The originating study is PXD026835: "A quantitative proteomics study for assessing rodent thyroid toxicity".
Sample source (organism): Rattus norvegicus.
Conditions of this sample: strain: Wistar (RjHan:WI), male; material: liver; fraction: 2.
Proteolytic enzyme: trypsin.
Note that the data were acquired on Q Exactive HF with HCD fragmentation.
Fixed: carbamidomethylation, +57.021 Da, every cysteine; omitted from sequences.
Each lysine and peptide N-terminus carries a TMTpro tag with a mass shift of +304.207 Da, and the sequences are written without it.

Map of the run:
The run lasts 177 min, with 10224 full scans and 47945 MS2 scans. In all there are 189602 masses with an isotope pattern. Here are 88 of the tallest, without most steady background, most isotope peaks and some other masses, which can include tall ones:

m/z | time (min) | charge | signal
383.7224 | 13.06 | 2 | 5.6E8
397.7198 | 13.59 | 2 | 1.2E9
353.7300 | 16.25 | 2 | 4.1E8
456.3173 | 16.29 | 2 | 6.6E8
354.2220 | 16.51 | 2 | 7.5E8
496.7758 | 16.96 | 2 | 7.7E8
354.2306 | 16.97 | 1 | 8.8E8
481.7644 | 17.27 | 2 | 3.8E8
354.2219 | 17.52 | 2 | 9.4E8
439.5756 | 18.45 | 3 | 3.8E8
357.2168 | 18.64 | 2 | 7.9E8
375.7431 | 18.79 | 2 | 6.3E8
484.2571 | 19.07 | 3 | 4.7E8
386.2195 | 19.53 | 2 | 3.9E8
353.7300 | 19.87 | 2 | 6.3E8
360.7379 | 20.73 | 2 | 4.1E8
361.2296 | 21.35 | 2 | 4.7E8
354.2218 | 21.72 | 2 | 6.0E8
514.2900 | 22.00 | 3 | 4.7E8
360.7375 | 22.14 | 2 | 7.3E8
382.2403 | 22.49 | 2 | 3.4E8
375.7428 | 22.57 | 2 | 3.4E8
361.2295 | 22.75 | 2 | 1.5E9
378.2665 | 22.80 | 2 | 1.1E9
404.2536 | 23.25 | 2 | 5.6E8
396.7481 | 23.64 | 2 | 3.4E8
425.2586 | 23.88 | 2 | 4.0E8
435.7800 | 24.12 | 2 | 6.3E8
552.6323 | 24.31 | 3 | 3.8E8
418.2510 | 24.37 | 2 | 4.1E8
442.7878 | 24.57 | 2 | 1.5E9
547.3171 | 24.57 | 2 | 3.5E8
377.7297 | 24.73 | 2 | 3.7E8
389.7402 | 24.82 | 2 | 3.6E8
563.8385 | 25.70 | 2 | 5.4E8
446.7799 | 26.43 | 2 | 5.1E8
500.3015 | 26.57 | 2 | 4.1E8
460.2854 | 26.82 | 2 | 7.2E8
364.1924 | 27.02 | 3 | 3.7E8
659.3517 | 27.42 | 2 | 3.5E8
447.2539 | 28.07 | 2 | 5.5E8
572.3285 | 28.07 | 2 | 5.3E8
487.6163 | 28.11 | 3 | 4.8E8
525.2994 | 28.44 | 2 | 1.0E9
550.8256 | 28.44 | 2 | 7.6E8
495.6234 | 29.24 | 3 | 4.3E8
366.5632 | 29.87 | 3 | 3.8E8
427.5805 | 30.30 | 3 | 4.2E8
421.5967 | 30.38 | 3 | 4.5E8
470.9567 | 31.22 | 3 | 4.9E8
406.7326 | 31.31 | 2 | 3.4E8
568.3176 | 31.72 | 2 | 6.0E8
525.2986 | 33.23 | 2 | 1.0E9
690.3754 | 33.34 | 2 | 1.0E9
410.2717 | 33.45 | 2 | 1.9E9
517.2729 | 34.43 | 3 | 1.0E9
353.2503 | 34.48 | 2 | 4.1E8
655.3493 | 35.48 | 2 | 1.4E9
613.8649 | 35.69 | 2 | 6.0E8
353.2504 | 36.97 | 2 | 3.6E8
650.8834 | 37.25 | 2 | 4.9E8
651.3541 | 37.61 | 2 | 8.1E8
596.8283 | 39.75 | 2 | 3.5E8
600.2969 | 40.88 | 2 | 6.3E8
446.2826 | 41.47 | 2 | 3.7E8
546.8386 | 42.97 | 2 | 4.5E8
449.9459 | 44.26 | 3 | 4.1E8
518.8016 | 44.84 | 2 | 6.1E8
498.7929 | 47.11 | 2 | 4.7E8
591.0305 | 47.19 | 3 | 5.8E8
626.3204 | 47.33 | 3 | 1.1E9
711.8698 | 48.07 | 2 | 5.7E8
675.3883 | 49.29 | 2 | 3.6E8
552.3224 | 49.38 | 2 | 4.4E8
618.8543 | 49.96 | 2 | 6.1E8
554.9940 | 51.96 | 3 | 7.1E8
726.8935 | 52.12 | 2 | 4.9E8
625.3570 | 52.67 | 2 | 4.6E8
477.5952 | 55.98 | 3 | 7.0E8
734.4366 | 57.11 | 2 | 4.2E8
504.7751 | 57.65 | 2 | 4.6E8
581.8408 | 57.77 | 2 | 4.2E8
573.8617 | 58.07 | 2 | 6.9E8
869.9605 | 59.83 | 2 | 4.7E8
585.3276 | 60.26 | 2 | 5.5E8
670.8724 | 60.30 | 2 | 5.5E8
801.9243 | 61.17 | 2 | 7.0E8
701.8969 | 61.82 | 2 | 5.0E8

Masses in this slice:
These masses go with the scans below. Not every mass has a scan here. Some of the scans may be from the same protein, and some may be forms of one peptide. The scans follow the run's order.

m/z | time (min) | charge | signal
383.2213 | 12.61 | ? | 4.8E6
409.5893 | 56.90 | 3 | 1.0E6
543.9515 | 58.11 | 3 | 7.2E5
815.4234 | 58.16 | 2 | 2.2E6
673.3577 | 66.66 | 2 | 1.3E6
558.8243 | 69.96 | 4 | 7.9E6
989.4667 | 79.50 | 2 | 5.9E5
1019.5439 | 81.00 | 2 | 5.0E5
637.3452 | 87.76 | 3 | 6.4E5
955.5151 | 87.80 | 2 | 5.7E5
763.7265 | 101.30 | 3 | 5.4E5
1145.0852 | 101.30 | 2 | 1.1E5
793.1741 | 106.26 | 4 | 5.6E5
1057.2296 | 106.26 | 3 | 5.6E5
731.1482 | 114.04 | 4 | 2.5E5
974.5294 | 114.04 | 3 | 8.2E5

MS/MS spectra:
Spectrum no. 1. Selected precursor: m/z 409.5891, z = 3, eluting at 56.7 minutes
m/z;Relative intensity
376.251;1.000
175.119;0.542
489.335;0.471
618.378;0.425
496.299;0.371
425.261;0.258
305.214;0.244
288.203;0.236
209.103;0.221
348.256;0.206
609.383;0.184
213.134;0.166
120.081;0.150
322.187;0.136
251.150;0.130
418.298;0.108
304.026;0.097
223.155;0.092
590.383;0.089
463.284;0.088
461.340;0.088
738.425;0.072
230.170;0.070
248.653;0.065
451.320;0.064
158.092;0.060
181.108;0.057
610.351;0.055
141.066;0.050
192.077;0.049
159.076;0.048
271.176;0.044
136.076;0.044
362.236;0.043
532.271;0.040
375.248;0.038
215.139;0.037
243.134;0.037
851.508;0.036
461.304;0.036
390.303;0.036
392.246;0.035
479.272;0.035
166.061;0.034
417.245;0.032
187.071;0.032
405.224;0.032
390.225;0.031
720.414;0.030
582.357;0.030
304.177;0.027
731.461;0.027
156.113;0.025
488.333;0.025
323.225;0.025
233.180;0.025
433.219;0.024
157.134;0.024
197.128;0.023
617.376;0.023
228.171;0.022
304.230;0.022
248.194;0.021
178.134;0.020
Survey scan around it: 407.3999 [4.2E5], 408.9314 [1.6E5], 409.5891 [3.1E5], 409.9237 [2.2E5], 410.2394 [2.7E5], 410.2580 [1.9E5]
Plausible peptides:
  ALELAHLR [secure, 99%]
Peak labels:
  376.251 b1
  175.119 y1
  489.335 b2
  618.378 b3
  496.299 y4
  425.261 y3
  305.214 cleaved tag
  288.203 y2
  209.103 int(AH)
  348.256 a1
  609.383 y5
  213.134 y3++
  322.187 int(LAH)
  251.150 int(HL)
  223.155 int(HL-CO)
  590.383 a3
  461.340 a2
  738.425 y6
  248.653 y4++
  158.092 y1-NH3
  181.108 int(AH-CO)
  271.176 y2-NH3
  215.139 int(LE-CO)
  243.134 int(LE)
  851.508 y7
  479.272 y4-NH3
  720.414 y6-H2O
  731.461 b4

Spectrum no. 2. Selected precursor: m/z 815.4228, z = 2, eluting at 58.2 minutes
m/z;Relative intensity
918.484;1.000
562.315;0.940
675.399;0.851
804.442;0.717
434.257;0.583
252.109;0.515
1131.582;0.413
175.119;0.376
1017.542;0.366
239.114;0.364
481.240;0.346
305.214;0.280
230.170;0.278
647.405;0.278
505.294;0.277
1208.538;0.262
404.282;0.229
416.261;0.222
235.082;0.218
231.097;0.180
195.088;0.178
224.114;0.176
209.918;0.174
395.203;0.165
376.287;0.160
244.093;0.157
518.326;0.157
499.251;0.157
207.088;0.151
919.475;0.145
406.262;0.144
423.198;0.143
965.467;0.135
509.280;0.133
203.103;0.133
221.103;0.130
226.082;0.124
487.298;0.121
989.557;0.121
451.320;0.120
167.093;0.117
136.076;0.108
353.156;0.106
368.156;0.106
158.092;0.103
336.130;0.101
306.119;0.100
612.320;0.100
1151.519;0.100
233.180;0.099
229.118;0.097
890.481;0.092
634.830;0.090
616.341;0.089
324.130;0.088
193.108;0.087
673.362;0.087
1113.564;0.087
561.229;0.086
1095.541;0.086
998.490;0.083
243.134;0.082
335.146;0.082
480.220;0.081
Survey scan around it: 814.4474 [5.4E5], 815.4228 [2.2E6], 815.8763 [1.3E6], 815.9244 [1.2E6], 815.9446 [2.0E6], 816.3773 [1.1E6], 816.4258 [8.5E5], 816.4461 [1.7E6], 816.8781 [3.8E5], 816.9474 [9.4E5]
Plausible peptides:
  EAGIENVNHTEL [secure, 99%]
Peak labels:
  918.484 b6
  562.315 b3
  675.399 b4
  804.442 b5
  434.257 b1
  252.109 int(NH)
  239.114 int(HT)
  481.240 y4-H2O
  305.214 cleaved tag
  647.405 a4
  505.294 b2
  231.097 int(TE)
  224.114 int(NH-CO)
  244.093 int(EN)
  499.251 y4
  406.262 a1
  203.103 int(TE-CO)
  221.103 int(HT-H2O)
  226.082 int(EN-H2O)
  353.156 int(NHT)
  368.156 int(HTE)
  634.830 b9++
  243.134 y2-H2O
  335.146 int(NHT-H2O)

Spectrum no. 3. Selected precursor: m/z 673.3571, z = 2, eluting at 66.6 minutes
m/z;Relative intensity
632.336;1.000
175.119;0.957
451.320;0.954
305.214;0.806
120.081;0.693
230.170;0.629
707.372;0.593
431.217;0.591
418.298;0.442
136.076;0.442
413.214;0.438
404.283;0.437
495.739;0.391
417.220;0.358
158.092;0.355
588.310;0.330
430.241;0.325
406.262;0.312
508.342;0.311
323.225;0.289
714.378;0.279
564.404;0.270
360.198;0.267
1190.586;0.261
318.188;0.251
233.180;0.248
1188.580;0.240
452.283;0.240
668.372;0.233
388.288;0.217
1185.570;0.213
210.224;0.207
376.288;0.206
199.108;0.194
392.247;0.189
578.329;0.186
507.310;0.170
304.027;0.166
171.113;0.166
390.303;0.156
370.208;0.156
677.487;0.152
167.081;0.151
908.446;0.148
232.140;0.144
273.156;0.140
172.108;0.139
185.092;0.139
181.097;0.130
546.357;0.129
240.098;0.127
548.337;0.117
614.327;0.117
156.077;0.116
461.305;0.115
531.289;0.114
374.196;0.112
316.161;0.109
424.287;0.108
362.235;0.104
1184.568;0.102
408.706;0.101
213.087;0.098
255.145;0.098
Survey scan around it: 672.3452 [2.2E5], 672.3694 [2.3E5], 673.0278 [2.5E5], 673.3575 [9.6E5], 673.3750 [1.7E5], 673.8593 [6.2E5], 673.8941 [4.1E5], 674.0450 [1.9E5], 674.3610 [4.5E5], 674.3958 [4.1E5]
Plausible peptides:
  FFDTTPTGR [secure, 99%]
Peak labels:
  632.336 y6
  175.119 y1
  305.214 cleaved tag
  120.081 immonium F
  413.214 y4-NH3
  158.092 y1-NH3
  430.241 y4
  714.378 b3
  452.283 b1
  232.140 y2
  614.327 y6-H2O
  531.289 y5
  316.161 y3-NH3
  424.287 a1

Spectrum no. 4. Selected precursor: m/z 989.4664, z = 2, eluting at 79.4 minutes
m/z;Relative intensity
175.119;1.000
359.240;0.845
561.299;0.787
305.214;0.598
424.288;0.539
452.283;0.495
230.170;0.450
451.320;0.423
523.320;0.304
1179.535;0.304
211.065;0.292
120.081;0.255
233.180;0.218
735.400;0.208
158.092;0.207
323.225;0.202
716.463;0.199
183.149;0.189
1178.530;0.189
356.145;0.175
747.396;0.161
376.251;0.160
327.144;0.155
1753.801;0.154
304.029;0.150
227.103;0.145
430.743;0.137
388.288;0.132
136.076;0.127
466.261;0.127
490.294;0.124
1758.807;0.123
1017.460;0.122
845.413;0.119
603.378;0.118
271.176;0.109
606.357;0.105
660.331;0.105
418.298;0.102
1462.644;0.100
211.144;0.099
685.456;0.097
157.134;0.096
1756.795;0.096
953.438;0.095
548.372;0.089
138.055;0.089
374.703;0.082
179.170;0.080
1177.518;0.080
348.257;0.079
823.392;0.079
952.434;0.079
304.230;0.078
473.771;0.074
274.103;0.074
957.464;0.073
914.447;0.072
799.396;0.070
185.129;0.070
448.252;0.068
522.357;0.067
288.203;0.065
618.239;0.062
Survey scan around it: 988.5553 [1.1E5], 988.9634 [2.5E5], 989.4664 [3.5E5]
Plausible peptides:
  FAM[+15.9949]EPEEFDSDALR selected as M+1 [secure, 99%]
Peak labels:
  175.119 y1
  359.240 y3
  561.299 y5
  305.214 cleaved tag
  424.288 a1
  452.283 b1
  523.320 b2
  1179.535 y10 isotope
  120.081 immonium F
  735.400 b4-CH4SO
  158.092 y1-NH3
  1178.530 y10
  356.145 int(EPE)
  227.103 int(EP)
  271.176 y2-NH3
  606.357 b3-CH4SO
  157.134 int(AL-CO)
  953.438 y8 isotope
  823.392 y7
  952.434 y8
  274.103 int(SDA)
  799.396 b4
  185.129 int(AL)
  288.203 y2
  618.239 int(PEEFD)

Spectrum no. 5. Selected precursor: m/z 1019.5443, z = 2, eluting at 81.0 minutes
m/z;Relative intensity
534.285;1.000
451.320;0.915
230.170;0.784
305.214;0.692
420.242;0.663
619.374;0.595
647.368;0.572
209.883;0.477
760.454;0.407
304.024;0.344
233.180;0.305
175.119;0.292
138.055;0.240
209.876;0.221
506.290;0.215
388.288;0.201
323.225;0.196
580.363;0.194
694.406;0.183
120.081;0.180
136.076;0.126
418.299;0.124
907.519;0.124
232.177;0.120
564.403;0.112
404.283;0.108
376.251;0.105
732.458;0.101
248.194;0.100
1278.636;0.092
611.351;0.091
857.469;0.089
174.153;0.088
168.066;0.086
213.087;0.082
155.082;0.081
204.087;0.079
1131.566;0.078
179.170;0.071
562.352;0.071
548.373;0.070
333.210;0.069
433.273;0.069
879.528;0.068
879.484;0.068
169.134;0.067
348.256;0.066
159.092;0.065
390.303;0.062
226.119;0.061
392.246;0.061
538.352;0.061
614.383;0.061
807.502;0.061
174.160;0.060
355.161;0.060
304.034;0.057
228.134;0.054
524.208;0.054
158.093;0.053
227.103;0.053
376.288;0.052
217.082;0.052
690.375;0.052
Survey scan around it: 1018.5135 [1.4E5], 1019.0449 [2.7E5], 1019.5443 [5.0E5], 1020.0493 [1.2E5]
Plausible peptides:
  DNILFGSEYNEK selected as M+1 [secure, 99%]
Peak labels:
  534.285 b2
  451.320 y1
  305.214 cleaved tag
  420.242 b1
  619.374 a3
  647.368 b3
  760.454 b4
  506.290 a2
  580.363 y2
  694.406 y3
  120.081 immonium F
  136.076 immonium Y
  907.519 b5
  732.458 a4
  857.469 y4
  562.352 y2-H2O
  879.528 a5
  392.246 a1
  228.134 int(NI)
  217.082 int(SE)

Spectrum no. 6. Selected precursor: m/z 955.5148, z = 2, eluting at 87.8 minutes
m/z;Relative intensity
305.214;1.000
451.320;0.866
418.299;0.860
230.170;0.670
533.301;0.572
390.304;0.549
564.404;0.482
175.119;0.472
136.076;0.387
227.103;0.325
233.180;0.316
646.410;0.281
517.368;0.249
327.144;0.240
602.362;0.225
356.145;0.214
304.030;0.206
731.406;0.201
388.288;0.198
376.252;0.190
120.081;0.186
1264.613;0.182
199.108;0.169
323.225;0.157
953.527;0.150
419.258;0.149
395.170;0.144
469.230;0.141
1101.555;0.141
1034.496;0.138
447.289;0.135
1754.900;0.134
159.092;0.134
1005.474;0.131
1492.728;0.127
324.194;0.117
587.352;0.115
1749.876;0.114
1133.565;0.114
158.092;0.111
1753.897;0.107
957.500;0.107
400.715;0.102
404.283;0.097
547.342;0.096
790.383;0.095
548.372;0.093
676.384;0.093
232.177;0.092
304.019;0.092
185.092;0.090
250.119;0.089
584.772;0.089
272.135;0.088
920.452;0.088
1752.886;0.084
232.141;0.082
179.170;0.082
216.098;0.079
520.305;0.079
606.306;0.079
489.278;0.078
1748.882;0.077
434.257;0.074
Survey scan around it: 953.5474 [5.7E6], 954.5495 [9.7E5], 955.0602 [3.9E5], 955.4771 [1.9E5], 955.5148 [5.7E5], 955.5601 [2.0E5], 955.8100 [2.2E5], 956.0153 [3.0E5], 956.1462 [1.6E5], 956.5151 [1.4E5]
Plausible peptides:
  IVEYGSPEELLSNR [secure, 99%]
Peak labels:
  305.214 cleaved tag
  418.299 b1
  390.304 a1
  175.119 y1
  136.076 immonium Y
  646.410 b3
  517.368 b2
  602.362 y5
  356.145 int(PEE)
  731.406 y6
  1264.613 y11
  953.527 b6
  469.230 int(PEEL)
  1101.555 y10
  1492.728 y13
  158.092 y1-NH3
  957.500 y8
  272.135 y2-NH3
  489.278 y4

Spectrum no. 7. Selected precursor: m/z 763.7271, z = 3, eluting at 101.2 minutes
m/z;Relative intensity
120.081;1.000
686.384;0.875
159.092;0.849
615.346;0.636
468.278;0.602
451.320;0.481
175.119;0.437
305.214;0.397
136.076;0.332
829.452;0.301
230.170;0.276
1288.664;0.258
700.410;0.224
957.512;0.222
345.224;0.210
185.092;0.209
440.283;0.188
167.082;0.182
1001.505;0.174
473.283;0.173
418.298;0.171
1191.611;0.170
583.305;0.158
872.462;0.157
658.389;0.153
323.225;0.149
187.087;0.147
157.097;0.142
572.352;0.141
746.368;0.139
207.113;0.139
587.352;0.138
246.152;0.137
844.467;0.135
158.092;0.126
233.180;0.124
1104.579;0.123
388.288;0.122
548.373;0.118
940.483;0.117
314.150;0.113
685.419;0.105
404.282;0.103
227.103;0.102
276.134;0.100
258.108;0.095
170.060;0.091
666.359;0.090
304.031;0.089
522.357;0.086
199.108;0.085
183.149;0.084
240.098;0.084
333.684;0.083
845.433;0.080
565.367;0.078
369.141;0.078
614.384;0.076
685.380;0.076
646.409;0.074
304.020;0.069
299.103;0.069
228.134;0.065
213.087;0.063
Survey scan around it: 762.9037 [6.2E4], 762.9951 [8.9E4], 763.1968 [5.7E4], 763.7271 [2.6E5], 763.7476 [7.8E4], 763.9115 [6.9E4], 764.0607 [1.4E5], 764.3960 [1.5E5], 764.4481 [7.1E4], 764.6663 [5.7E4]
Plausible peptides:
  YFAWEPSFQEQVQGIR [secure, 99%]
Peak labels:
  120.081 immonium F
  686.384 b3
  159.092 immonium W
  615.346 b2
  468.278 b1
  175.119 y1
  305.214 cleaved tag
  136.076 immonium Y
  829.452 y7
  1288.664 y11
  700.410 y6
  957.512 y8
  345.224 y3
  185.092 int(PS)
  440.283 a1
  167.082 int(PS-H2O)
  1001.505 b5
  473.283 y4
  1191.611 y10
  872.462 b4
  658.389 a3
  157.097 int(PS-CO)
  572.352 y5
  587.352 a2
  844.467 a4
  158.092 y1-NH3
  1104.579 y9
  940.483 y8-NH3
  227.103 int(EP)
  276.134 int(FQ)
  258.108 int(QE)
  199.108 int(EP-CO)
  240.098 int(QE-H2O)
  228.134 int(QV)

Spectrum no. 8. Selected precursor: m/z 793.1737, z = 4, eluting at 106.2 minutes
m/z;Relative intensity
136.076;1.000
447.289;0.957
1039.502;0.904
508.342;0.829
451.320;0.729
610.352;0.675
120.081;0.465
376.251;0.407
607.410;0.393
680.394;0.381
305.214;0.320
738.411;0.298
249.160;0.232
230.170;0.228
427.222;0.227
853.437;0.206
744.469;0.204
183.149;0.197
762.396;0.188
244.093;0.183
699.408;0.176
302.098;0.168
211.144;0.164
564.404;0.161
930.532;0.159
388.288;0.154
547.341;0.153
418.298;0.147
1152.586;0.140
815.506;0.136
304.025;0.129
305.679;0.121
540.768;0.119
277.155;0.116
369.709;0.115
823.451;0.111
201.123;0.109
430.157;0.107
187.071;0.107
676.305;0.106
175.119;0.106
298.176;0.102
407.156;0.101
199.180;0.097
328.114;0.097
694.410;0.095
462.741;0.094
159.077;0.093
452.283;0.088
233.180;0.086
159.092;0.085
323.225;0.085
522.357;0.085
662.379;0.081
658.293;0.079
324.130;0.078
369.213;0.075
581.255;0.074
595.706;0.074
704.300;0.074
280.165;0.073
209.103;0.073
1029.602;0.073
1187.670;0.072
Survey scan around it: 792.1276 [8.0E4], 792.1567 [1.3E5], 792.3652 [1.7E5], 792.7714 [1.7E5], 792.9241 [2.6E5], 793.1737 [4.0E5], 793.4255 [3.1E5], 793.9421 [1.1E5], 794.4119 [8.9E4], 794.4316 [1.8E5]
Plausible peptides:
  AAYQDADIYILDDPLSAVDAHVGK selected as M+1 [secure, 99%]
Peak labels:
  136.076 immonium Y
  447.289 b2
  1039.502 b7
  508.342 y2
  451.320 y1
  610.352 b3
  376.251 b1
  607.410 y3
  305.214 cleaved tag
  738.411 b4
  249.160 int(IY-CO)
  853.437 b5
  744.469 y4
  183.149 int(PL-CO)
  244.093 int(QD)
  699.408 y11++
  302.098 int(DAD)
  211.144 int(PL)
  930.532 y6
  1152.586 b8
  815.506 y5
  277.155 int(IY)
  201.123 int(LS)
  430.157 int(QDAD)
  187.071 int(DA)
  298.176 int(PLS)
  407.156 int(YQD)
  328.114 int(DDP)
  159.077 int(SA)
  324.130 int(DAH)
  369.213 int(PLSA)
  280.165 int(PLS-H2O)
  209.103 int(AH)
  1029.602 y7
  1187.670 y9

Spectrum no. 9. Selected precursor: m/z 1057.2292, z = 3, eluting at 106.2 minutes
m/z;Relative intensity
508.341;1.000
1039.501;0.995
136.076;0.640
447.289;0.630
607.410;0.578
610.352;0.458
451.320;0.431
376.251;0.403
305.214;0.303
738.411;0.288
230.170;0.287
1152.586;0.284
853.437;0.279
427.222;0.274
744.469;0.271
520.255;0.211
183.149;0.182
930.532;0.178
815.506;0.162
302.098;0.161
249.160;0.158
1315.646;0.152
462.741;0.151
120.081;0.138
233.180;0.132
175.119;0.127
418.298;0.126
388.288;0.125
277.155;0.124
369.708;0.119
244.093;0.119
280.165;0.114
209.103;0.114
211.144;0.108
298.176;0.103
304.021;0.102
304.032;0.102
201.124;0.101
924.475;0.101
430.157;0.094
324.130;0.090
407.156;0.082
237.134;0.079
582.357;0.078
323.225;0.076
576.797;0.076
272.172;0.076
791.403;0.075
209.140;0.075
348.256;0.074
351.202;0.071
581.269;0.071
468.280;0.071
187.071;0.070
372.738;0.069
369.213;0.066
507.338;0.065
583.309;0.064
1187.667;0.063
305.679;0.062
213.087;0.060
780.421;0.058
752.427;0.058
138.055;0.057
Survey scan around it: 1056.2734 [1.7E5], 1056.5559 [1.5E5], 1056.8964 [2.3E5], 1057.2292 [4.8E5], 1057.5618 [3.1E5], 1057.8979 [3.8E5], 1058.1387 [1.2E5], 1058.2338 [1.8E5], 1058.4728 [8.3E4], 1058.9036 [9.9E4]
Plausible peptides:
  AAYQDADIYILDDPLSAVDAHVGK selected as M+1 [secure, 99%]
Peak labels:
  508.341 y2
  1039.501 b7
  136.076 immonium Y
  447.289 b2
  607.410 y3
  610.352 b3
  451.320 y1
  376.251 b1
  305.214 cleaved tag
  738.411 b4
  1152.586 b8
  853.437 b5
  744.469 y4
  183.149 int(PL-CO)
  930.532 y6
  815.506 y5
  302.098 int(DAD)
  249.160 int(IY-CO)
  1315.646 b9
  277.155 int(IY)
  244.093 int(QD)
  280.165 int(PLS-H2O)
  209.103 int(AH)
  211.144 int(PL)
  298.176 int(PLS)
  201.124 int(LS)
  924.475 b6
  430.157 int(QDAD)
  324.130 int(DAH)
  407.156 int(YQD)
  237.134 int(HV)
  582.357 a3
  209.140 int(HV-CO)
  348.256 a1
  468.280 int(PLSAV)
  187.071 int(DA)
  372.738 y4++
  369.213 int(PLSA)
  583.309 int(PLSAVD)
  1187.667 y9
  213.087 int(DP)

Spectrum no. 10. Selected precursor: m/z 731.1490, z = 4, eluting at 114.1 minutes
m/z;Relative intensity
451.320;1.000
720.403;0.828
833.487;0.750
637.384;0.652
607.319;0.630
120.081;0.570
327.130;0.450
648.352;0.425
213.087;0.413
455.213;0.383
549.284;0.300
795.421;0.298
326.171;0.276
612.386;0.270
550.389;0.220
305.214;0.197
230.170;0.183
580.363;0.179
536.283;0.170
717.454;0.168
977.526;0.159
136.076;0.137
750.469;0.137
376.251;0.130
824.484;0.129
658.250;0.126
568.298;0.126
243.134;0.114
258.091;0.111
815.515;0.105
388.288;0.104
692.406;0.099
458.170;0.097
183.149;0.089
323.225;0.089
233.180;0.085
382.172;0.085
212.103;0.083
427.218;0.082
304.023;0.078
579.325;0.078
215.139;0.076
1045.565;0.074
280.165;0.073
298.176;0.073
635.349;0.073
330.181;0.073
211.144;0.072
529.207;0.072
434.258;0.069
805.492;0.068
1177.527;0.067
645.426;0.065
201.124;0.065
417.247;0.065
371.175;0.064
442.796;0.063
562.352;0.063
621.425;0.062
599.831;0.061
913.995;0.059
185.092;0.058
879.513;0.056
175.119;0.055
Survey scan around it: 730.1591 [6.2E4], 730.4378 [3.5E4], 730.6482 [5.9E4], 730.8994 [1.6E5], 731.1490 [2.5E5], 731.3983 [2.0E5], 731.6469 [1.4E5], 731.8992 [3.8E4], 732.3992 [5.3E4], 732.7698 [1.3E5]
Plausible peptides:
  ACALLPDLEILPGGDMAEIGEK selected as M+1 [secure, 99%]
Peak labels:
  451.320 y1
  720.403 b4
  833.487 b5
  637.384 y3
  607.319 b3
  327.130 int(PGGD)
  455.213 int(PDLE)
  326.171 int(LPD)
  305.214 cleaved tag
  580.363 y2
  536.283 b2
  750.469 y4
  376.251 b1
  568.298 int(PDLEI)
  692.406 a4
  458.170 int(PGGDM)
  212.103 int(PGG)
  579.325 a3
  1045.565 b7
  529.207 int(PGGDMA)
  805.492 a5
  562.352 y2-H2O
  879.513 y5

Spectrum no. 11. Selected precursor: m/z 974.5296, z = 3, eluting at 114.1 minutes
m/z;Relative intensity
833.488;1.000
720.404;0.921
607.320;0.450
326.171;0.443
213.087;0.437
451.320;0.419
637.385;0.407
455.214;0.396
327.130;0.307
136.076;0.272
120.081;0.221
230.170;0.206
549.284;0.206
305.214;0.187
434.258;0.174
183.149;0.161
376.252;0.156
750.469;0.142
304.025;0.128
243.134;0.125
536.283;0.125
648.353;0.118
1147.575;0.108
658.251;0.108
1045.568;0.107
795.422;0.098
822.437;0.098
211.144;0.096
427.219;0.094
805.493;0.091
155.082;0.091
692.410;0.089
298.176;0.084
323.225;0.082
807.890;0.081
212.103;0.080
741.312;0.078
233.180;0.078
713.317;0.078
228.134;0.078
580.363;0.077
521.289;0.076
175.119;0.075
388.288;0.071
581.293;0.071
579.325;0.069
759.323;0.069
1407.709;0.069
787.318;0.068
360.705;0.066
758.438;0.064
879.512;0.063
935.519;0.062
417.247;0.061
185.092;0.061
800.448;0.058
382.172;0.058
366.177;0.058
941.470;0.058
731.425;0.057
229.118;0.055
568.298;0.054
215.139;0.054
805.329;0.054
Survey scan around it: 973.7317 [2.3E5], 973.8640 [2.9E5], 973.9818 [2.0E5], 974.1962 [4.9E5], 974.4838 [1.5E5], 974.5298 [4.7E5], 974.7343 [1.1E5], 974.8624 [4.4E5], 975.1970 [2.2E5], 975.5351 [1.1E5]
Plausible peptides:
  ACALLPDLEILPGGDMAEIGEK selected as M+1 [secure, 99%]
Peak labels:
  833.488 b5
  720.404 b4
  607.320 b3
  326.171 int(LPD)
  451.320 y1
  637.385 y3
  455.214 int(PDLE)
  327.130 int(PGGD)
  305.214 cleaved tag
  376.252 b1
  750.469 y4
  536.283 b2
  1045.568 b7
  805.493 a5
  692.410 a4
  212.103 int(PGG)
  580.363 y2
  579.325 a3
  1407.709 y11
  879.512 y5
  568.298 int(PDLEI)

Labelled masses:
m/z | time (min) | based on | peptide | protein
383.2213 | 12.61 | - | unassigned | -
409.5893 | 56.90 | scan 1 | ALELAHLR | Abcc2
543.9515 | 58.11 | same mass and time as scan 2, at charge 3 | EAGIENVNHTEL | Abcc2
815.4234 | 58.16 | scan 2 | EAGIENVNHTEL | Abcc2
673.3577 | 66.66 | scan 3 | FFDTTPTGR | Abcc2 (or a close relative)
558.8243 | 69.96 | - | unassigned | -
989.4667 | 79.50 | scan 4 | FAM[+15.9949]EPEEFDSDALR selected as M+1 | a variant or close relative of Pdia4
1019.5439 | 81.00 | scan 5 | DNILFGSEYNEK selected as M+1 | Abcc2
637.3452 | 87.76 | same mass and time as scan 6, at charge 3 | IVEYGSPEELLSNR | Abcc2
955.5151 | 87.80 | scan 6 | IVEYGSPEELLSNR | Abcc2
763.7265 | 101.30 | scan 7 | YFAWEPSFQEQVQGIR | Abcc2
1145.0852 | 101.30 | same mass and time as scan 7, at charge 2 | YFAWEPSFQEQVQGIR | Abcc2
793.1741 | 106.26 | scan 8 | AAYQDADIYILDDPLSAVDAHVGK selected as M+1 | Abcc2
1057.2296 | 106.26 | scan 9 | AAYQDADIYILDDPLSAVDAHVGK selected as M+1 | Abcc2
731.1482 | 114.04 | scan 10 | ACALLPDLEILPGGDMAEIGEK selected as M+1 | Abcc2
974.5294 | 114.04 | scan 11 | ACALLPDLEILPGGDMAEIGEK selected as M+1 | Abcc2

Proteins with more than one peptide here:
- Scans 1, 2, 3, 5, 6, 7, 8, 9, 10 and 11: 8 peptides of ATP-binding cassette sub-family C member 2 (Abcc2, Q63120). These scans cover residues 510-525, 713-724, 732-753, 770-793, 1067-1075, 1405-1412, 1508-1521 and 1530-1541 of its 1541 residues. 1 of the peptides could also come from a close relative.